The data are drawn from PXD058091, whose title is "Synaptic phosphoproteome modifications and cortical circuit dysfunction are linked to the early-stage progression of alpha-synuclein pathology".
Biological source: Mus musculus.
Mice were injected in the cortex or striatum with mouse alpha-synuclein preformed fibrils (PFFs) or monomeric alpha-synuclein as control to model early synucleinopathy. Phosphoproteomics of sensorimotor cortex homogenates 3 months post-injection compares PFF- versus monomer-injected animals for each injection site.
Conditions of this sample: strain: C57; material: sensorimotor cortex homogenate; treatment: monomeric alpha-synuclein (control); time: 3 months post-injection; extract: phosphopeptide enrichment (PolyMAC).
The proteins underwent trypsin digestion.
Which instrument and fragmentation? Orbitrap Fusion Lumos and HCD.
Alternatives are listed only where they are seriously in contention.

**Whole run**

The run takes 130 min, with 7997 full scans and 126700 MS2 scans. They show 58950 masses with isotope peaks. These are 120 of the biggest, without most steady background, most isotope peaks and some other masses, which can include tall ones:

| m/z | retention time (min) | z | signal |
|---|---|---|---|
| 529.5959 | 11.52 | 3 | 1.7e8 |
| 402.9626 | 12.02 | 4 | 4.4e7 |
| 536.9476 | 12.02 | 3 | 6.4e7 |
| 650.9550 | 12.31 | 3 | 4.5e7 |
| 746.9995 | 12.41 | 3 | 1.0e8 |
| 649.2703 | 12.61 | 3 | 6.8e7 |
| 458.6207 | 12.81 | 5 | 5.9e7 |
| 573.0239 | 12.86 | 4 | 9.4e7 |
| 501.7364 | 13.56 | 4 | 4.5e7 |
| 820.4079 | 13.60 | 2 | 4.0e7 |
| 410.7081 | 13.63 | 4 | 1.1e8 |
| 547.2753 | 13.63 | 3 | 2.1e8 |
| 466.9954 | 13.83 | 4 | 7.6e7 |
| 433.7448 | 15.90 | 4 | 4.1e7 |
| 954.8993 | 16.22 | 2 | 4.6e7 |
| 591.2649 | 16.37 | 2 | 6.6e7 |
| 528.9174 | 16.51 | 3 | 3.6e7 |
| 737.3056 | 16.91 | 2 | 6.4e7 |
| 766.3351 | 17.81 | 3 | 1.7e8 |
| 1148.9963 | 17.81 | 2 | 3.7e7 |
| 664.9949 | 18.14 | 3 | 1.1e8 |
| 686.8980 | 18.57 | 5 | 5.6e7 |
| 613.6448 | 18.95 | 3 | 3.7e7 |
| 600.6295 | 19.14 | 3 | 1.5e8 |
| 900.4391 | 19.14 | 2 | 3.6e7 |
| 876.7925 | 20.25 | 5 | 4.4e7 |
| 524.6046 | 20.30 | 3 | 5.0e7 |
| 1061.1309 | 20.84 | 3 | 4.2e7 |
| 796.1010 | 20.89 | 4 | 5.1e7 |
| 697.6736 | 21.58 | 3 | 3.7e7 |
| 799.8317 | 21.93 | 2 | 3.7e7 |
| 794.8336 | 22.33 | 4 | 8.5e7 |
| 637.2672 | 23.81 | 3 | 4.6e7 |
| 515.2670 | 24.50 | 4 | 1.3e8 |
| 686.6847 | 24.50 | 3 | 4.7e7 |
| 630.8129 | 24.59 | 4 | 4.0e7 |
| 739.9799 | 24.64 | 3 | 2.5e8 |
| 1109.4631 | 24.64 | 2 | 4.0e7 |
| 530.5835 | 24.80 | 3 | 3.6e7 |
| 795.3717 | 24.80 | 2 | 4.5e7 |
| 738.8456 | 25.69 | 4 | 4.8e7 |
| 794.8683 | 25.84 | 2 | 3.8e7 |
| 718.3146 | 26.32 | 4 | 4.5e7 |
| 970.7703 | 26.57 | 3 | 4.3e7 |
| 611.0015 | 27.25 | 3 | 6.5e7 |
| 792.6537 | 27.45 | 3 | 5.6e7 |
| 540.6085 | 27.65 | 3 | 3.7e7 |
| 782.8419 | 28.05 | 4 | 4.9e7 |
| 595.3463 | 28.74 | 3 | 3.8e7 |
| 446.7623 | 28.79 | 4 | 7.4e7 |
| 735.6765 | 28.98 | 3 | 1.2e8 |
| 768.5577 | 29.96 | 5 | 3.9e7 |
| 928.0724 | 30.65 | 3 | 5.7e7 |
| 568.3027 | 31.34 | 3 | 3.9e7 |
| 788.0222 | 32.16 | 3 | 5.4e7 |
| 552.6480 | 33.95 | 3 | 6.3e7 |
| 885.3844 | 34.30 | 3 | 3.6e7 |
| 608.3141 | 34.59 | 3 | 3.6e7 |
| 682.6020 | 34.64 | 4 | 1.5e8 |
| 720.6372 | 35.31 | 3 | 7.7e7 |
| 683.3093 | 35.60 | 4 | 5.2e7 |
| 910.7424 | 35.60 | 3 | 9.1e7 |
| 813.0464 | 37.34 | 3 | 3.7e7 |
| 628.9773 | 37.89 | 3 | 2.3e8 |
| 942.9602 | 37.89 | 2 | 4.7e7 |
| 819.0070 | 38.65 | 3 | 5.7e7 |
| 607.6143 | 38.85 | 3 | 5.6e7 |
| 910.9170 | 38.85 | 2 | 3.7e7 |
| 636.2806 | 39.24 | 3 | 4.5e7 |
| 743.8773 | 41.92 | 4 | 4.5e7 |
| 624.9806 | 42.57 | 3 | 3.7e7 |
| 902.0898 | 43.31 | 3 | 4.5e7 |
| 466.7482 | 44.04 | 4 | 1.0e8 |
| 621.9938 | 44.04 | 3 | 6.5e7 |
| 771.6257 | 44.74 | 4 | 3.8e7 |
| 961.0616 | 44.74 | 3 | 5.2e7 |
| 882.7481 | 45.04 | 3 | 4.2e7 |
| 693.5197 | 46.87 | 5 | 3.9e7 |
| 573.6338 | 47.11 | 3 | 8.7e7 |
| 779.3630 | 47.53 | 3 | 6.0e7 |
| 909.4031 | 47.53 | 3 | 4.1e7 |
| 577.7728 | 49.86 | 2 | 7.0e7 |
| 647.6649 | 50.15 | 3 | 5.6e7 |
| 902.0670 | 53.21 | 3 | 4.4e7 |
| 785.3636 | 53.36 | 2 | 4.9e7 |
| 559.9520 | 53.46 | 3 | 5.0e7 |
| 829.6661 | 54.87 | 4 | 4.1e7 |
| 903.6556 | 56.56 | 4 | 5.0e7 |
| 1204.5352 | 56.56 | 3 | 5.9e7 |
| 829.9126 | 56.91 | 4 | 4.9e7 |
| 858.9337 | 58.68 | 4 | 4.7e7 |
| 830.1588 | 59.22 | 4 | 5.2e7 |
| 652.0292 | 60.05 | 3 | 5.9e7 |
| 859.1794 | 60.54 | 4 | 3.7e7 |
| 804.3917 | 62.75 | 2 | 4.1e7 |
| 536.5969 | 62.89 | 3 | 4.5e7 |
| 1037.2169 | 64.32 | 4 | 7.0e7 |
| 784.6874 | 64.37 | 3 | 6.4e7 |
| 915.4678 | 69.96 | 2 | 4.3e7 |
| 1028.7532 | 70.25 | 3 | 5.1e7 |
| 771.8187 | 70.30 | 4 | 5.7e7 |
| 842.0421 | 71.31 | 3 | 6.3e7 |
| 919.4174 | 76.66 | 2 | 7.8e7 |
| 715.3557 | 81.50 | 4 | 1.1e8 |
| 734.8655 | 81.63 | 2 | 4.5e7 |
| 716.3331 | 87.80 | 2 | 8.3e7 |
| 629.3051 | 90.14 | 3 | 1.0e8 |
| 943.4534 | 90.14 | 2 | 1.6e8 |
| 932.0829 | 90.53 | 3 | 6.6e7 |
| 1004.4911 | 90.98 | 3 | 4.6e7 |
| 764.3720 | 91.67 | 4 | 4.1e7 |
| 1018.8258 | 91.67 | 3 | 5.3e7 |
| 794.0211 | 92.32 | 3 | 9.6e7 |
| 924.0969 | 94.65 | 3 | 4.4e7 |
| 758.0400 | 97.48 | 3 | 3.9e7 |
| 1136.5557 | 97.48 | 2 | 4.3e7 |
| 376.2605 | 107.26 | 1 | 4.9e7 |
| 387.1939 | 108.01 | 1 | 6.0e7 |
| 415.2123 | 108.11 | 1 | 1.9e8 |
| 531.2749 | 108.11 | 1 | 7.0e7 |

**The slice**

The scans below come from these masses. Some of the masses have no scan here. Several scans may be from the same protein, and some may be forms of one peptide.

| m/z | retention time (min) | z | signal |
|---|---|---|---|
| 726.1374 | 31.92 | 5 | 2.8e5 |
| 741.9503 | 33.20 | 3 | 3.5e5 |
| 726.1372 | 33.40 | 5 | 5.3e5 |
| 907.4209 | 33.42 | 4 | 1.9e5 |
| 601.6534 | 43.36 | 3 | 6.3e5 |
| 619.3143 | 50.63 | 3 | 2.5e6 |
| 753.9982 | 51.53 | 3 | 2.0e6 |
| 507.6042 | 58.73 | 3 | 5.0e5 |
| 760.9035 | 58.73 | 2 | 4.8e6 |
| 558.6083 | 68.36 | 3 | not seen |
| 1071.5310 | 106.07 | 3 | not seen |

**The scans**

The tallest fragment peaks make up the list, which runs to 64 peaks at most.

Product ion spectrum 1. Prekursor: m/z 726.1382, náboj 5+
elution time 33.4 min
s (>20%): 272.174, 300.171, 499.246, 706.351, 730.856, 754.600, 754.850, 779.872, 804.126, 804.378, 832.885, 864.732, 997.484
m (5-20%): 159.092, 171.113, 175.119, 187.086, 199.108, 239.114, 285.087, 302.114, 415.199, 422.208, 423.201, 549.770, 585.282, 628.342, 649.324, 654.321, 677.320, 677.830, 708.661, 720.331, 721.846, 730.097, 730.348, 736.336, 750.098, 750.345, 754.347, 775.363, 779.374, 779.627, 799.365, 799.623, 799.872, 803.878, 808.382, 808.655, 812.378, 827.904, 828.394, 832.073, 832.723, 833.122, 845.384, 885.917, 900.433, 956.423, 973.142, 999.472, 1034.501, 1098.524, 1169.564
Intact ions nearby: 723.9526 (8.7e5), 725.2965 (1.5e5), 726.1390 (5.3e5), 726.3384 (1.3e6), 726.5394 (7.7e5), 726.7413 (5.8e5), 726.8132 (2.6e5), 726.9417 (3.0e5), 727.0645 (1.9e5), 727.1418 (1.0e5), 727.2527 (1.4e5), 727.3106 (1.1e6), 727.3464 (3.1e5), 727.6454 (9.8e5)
Hits:
#1 IWDPT[Phospho]PSHTPAGAATPGRGDTPGHATPGHGGATSSAR (25%)
#2 IWDPTPSHT[Phospho]PAGAATPGRGDTPGHATPGHGGATSSAR (20%)
#3 IWDPTPS[Phospho]HTPAGAATPGRGDTPGHATPGHGGATSSAR (15%)
#4 IWDPTPSHTPAGAATPGRGDT[Phospho]PGHATPGHGGATSSAR (15%)
#5 another sequence or form (25%)
Positional isomers that this scan does not fully resolve.
Protein: Splicing factor 3B subunit 1 (Sf3b1, Q99NB9), if the peptide is right
Annotation, taking the likeliest candidate:
175.12 → y1 +R
649.32 → y7
706.35 → y8 +G
422.21 → y9++ +H
900.43 → y10 +G
997.48 → y11 +P
499.25 → y11++
1098.52 → y12 +T
549.77 → y12++
1169.56 → y13 +A
730.86 → y16++ +PGH
300.17 → b2 +IW
415.20 → b3 +D
721.85 → y16-H2O++
779.37 → b7-H3PO4
272.17 → a2
423.20 → internal PSHT
159.09 → W immonium

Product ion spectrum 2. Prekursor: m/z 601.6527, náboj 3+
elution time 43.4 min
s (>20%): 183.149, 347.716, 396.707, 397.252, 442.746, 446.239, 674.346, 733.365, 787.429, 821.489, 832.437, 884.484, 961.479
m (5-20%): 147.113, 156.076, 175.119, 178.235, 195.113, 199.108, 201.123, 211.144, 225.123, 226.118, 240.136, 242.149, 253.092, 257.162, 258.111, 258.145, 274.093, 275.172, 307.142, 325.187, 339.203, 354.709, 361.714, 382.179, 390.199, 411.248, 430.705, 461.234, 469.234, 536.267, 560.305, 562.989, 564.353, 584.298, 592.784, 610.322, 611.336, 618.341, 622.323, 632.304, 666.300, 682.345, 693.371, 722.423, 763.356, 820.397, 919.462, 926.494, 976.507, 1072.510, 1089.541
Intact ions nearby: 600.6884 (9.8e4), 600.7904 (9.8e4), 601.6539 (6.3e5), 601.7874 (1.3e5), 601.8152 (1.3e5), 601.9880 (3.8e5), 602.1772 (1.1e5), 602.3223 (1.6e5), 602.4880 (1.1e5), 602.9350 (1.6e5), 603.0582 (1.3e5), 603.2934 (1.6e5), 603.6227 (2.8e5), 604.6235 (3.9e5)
Hits:
#1 KES[Phospho]KGPIVPLNVADQK (99%)
Protein: Solute carrier family 12 member 2 (Slc12a2, P55012)
Annotation:
147.11 → y1 +K
275.17 → y2 +Q
390.20 → y3 +D
461.23 → y4 +A
560.31 → y5 +V
674.35 → y6 +N
787.43 → y7 +L
884.48 → y8 +P
442.75 → y8++
258.15 → b2 +KE
820.40 → b7
919.46 → b8 +V
622.32 → b11++ +PLN
257.16 → y2-H2O
240.14 → b2-H2O
722.42 → b7-H3PO4
361.71 → b7-H3PO4++
821.49 → b8-H3PO4
411.25 → b8-H3PO4++
325.19 → internal PLN
610.32 → internal PLNVAD
Looks chimeric with: IQEVDAQMLR, charge 2, m/z 601.82; its peaks: y1 175.12, b2 242.15, y5 618.34, y6 733.37, y7 832.44, y8 961.48, y9 1089.54

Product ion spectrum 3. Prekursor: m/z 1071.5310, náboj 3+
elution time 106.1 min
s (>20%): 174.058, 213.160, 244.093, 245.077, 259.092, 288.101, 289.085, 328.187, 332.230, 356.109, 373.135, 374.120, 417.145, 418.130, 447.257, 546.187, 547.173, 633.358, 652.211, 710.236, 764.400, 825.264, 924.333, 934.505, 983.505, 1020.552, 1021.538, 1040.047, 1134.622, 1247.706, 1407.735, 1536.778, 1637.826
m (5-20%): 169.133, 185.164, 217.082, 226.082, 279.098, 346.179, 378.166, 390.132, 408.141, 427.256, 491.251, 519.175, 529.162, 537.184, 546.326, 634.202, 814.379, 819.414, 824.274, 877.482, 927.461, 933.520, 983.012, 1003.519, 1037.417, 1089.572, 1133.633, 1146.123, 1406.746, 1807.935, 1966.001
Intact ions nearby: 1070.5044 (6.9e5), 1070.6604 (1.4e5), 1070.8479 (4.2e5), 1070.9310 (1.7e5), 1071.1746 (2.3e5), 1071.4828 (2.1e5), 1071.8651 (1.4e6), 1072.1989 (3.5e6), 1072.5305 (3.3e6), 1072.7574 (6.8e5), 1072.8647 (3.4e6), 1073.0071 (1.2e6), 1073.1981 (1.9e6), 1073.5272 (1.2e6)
Hits:
#1 [Acetyl]-MNEEYDVIVLGTGLTEC[Carbamidomethyl]ILSGIMSVNGKK (90%)
Protein: Rab GDP dissociation inhibitor beta (Gdi2, Q61598)
Annotation:
332.23 → y3 +GKK
933.52 → y9
1020.55 → y10 +S
1133.63 → y11 +L
1406.75 → y13 +C[Carbamidomethyl]I
983.01 → y19++
174.06 → b1 +[Acetyl]-M
288.10 → b2 +N
417.15 → b3 +E
546.19 → b4 +E
824.27 → b6 +YD
1003.52 → y10-NH3
529.16 → b4-NH3

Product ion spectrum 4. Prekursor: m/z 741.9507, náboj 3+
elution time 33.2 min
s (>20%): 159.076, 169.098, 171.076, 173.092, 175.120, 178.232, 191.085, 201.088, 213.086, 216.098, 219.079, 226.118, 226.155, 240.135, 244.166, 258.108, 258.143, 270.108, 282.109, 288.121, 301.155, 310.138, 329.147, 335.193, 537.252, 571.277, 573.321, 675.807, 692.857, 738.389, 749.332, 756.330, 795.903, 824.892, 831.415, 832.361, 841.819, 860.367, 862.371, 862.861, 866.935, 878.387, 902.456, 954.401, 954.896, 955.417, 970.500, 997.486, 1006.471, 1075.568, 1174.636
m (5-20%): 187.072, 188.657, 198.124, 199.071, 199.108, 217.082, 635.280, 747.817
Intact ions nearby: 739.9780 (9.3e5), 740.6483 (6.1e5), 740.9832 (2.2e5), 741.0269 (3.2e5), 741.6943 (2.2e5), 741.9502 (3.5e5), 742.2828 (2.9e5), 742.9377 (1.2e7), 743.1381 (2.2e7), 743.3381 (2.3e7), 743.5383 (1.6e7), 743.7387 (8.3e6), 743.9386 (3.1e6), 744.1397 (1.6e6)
Hits:
#1 SMS[Phospho]DPDQDFDKEPDSDSTK (85%)
#2 S[Phospho]MSDPDQDFDKEPDSDSTK (5%)
Positional isomers that this scan does not fully resolve.
Protein: Serine/threonine-protein kinase MRCK beta (Cdc42bpb, Q7TT50)
Annotation, taking the likeliest candidate:
335.19 → y3 +STK
537.25 → y5 +SD
749.33 → y7 +PD
1006.47 → y9 +KE
756.33 → y13++
862.37 → y15++ +PD
219.08 → b2 +SM
860.37 → y8-H2O
747.82 → y13-NH3++
954.40 → y17-H3PO4++
191.09 → a2
954.90 → y17-H3PO4++ M+1

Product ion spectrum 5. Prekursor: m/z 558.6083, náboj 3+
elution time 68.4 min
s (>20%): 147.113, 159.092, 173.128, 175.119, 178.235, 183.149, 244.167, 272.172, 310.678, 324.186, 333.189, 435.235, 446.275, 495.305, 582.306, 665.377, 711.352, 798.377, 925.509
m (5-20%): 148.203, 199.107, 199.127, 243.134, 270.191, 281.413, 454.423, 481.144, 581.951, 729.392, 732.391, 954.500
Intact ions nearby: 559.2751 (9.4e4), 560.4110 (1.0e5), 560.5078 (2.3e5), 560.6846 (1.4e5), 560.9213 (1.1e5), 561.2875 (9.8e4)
Hits:
#1 RIPQS[Phospho]TLSEFYPR (75%)
#2 RIPQST[Phospho]LSEFYPR (20%)
Positional isomers that this scan does not fully resolve.
Protein: V-type proton ATPase subunit B, brain isoform (Atp6v1b2, P62814)
Annotation, taking the likeliest candidate:
175.12 → y1 +R
272.17 → y2 +P
435.24 → y3 +Y
582.31 → y4 +F
711.35 → y5 +E
798.38 → y6 +S
270.19 → b2 +RI
495.31 → b4 +PQ
665.38 → b6-H3PO4
333.19 → b6-H3PO4++

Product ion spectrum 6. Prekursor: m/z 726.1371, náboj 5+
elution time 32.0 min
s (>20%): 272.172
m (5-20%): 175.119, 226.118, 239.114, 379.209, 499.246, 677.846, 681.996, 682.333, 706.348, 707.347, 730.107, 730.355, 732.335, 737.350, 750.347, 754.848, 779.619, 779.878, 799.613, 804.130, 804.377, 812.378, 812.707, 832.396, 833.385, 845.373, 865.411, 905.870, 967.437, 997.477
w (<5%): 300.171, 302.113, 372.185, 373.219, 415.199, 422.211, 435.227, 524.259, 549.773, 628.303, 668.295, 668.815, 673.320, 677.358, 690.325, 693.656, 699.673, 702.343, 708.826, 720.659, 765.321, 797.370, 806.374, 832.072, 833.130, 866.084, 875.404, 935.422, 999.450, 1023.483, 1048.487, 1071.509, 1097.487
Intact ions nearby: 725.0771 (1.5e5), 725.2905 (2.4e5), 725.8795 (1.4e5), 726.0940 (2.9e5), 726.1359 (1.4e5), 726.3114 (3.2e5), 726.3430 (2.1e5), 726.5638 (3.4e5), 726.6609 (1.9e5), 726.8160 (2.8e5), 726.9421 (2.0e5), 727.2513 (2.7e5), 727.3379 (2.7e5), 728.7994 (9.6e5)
Hits:
#1 IWDPTPSHT[Phospho]PAGAATPGRGDTPGHATPGHGGATSSAR (25%)
#2 IWDPT[Phospho]PSHTPAGAATPGRGDTPGHATPGHGGATSSAR (20%)
#3 IWDPTPSHTPAGAAT[Phospho]PGRGDTPGHATPGHGGATSSAR (15%)
#4 IWDPTPSHTPAGAATPGRGDT[Phospho]PGHATPGHGGATSSAR (15%)
#5 another sequence or form (25%)
Positional isomers that this scan does not fully resolve.
Protein: Splicing factor 3B subunit 1 (Sf3b1, Q99NB9), if the peptide is right
Annotation, taking the likeliest candidate:
175.12 → y1 +R
706.35 → y8
422.21 → y9++ +H
997.48 → y11 +PG
499.25 → y11++
549.77 → y12++ +T
682.33 → y15++ +GHA
682.00 → y22+++
1071.51 → y34+++
300.17 → b2 +IW
415.20 → b3 +D
797.37 → b7
673.32 → y15-H2O++
967.44 → b19-NH3++
272.17 → a2
226.12 → internal PAG
302.11 → internal WD

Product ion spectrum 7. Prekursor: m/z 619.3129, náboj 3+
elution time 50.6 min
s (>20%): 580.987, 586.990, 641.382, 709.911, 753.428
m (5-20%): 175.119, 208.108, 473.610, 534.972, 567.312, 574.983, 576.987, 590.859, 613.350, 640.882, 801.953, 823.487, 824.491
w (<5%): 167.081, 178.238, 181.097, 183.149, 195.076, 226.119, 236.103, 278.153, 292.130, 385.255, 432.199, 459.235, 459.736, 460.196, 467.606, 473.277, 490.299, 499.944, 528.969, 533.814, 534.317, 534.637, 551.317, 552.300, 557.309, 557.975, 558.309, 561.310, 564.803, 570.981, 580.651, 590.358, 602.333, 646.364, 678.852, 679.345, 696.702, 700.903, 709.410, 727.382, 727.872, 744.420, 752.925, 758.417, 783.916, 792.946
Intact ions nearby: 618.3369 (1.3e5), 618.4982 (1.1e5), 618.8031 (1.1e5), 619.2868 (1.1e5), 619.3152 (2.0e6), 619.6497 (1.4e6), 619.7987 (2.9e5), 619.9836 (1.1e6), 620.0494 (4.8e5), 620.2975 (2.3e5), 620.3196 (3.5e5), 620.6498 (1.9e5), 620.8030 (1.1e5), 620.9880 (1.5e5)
Hits:
#1 SS[Phospho]PSHTISRPIPMPIR (50%)
#2 S[Phospho]SPSHTISRPIPMPIR (40%)
Positional isomers that this scan does not fully resolve.
Protein: Dystrobrevin alpha (Dtna, Q9D2N4)
Annotation, taking the likeliest candidate:
175.12 → y1 +R
385.26 → y3 +PI
613.35 → y5 +PM
823.49 → y7 +PI
490.30 → y8++ +R
533.81 → y9++ +S
590.36 → y10++ +I
640.88 → y11++ +T
709.41 → y12++ +H
752.93 → y13++ +S
534.64 → y14+++ +P
700.90 → y12-NH3++
744.42 → y13-NH3++
792.95 → y14-NH3++

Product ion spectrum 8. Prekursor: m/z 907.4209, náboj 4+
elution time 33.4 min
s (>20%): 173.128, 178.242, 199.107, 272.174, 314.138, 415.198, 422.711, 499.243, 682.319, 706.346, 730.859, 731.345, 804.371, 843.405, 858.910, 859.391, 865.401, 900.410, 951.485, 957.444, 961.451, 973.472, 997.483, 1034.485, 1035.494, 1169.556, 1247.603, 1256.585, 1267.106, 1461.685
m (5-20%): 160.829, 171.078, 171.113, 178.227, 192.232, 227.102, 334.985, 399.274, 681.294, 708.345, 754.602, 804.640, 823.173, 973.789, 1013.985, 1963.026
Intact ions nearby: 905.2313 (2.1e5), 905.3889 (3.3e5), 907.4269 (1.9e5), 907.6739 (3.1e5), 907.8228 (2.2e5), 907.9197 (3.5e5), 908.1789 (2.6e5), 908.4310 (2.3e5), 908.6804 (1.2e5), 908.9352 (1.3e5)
Hits:
#1 IWDPTPSHTPAGAAT[Phospho]PGRGDTPGHATPGHGGATSSAR (30%)
#2 IWDPTPSHTPAGAATPGRGDT[Phospho]PGHATPGHGGATSSAR (25%)
#3 another sequence or form (45%)
Positional isomers that this scan does not fully resolve.
Protein: Splicing factor 3B subunit 1 (Sf3b1, Q99NB9), if the peptide is right
Annotation, taking the likeliest candidate:
706.35 → y8
843.41 → y9 +H
997.48 → y11 +PG
499.24 → y11++
1169.56 → y13 +AT
682.32 → y15++ +GH
730.86 → y16++ +P
415.20 → b3 +IWD
1035.49 → b9
1013.99 → y22-NH3++
1247.60 → y28-H3PO4++
272.17 → a2

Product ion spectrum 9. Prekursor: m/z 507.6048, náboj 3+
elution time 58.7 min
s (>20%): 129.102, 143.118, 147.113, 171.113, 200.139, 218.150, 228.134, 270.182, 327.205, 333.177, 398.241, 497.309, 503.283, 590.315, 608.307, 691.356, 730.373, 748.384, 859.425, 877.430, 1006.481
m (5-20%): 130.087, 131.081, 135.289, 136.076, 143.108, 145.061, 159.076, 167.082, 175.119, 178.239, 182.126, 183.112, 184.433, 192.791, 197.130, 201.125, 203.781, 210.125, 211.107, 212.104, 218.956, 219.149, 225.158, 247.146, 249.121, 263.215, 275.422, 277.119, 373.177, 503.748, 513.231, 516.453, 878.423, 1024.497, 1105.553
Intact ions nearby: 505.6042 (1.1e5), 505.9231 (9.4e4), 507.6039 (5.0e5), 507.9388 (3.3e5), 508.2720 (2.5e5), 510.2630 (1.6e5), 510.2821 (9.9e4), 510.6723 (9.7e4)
Hits:
#1 AVVQVFEGTSGIDAK (99%)
Protein: V-type proton ATPase subunit B, brain isoform (Atp6v1b2, P62814)
Annotation:
147.11 → y1 +K
218.15 → y2 +A
333.18 → y3 +D
503.28 → y5 +GI
590.32 → y6 +S
691.36 → y7 +T
748.38 → y8 +G
877.43 → y9 +E
1024.50 → y10 +F
171.11 → b2 +AV
270.18 → b3 +V
398.24 → b4 +Q
497.31 → b5 +V
129.10 → y1-H2O
130.09 → y1-NH3
200.14 → y2-H2O
201.13 → y2-NH3
730.37 → y8-H2O
859.43 → y9-H2O
1006.48 → y10-H2O
503.75 → y10-H2O++
1105.55 → y11-H2O
143.12 → a2
131.08 → internal GT-CO
145.06 → internal SG
159.08 → internal GT
219.15 → internal VF-CO
228.13 → internal VQ
247.15 → internal VF
277.12 → internal FE
327.21 → internal VVQ

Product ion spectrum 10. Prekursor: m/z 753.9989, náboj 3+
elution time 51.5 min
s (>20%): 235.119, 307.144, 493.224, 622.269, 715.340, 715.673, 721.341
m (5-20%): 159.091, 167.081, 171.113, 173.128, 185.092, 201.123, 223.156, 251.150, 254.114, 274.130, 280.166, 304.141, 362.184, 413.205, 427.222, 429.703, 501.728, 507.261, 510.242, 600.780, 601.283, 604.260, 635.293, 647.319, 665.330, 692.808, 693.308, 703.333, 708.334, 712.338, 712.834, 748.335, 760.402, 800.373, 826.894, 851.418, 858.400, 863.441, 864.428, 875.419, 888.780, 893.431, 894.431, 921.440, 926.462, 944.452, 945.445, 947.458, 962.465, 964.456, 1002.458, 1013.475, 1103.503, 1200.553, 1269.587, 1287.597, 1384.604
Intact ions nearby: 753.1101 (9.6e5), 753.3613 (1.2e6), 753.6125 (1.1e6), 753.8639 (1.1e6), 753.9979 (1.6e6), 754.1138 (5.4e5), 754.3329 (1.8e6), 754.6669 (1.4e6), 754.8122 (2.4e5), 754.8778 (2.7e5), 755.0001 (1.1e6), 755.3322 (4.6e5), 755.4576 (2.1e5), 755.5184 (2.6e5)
Hits:
#1 HPSIETLDS[Phospho]PTGSHVEWC[Carbamidomethyl]K (99%)
Protein: Phosphatidylinositol-3-phosphate phosphatase MTMR1 (Mtmr1, Q9Z2C4)
Annotation:
307.14 → y2 +C[Carbamidomethyl]K
493.22 → y3 +W
622.27 → y4 +E
721.34 → y5 +V
858.40 → y6 +H
429.70 → y6++
945.45 → y7 +S
1002.46 → y8 +G
501.73 → y8++
1103.50 → y9 +T
1200.55 → y10 +P
600.78 → y10++
235.12 → b2 +HP
665.33 → b6
893.43 → b8 +LD
604.26 → y4-H2O
703.33 → y5-H2O
1269.59 → y11-H3PO4
635.29 → y11-H3PO4++
692.81 → y12-H3PO4++
964.46 → y17-H3PO4++
304.14 → b3-H2O
647.32 → b6-H2O
760.40 → b7-H2O
875.42 → b8-H2O
962.47 → b9-H3PO4
1384.60 → b13-H2O
748.34 → prec-NH3+++
167.08 → internal PS-H2O
173.13 → internal SI-CO
185.09 → internal PS
201.12 → internal SI
427.22 → internal PSIE
159.09 → W immonium
601.28 → y10++ M+1
693.31 → y12-H3PO4++ M+1
894.43 → b8 M+1

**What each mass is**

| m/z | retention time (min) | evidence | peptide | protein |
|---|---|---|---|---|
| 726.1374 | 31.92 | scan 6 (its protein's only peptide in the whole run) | IWDPTPSHT[Phospho]PAGAATPGRGDTPGHATPGHGGATSSAR (only a guess) | Sf3b1, if the peptide is right (rests on one peptide) |
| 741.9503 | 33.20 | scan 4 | SMS[Phospho]DPDQDFDKEPDSDSTK (site uncertain) | Cdc42bpb |
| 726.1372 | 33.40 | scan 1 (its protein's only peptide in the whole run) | IWDPT[Phospho]PSHTPAGAATPGRGDTPGHATPGHGGATSSAR (only a guess) | Sf3b1, if the peptide is right (rests on one peptide) |
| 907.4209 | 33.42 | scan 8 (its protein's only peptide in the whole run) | IWDPTPSHTPAGAAT[Phospho]PGRGDTPGHATPGHGGATSSAR (only a guess) | Sf3b1, if the peptide is right (rests on one peptide) |
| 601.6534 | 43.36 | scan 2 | KES[Phospho]KGPIVPLNVADQK | Slc12a2 |
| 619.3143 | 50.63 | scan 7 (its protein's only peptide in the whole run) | SS[Phospho]PSHTISRPIPMPIR (site uncertain) | Dtna (rests on one peptide) |
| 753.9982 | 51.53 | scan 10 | HPSIETLDS[Phospho]PTGSHVEWC[Carbamidomethyl]K | Mtmr1 |
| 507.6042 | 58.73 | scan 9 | AVVQVFEGTSGIDAK | Atp6v1b2 |
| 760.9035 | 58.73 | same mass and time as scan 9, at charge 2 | AVVQVFEGTSGIDAK | Atp6v1b2 |
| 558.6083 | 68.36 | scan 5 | RIPQS[Phospho]TLSEFYPR (site uncertain) | Atp6v1b2 |
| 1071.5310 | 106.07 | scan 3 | [Acetyl]-MNEEYDVIVLGTGLTEC[Carbamidomethyl]ILSGIMSVNGKK | Gdi2 |

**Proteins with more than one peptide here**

- Scans 5 and 9: 2 peptides of V-type proton ATPase subunit B, brain isoform (Atp6v1b2, P62814). These scans cover residues 94-108 and 494-506 of its 511 residues.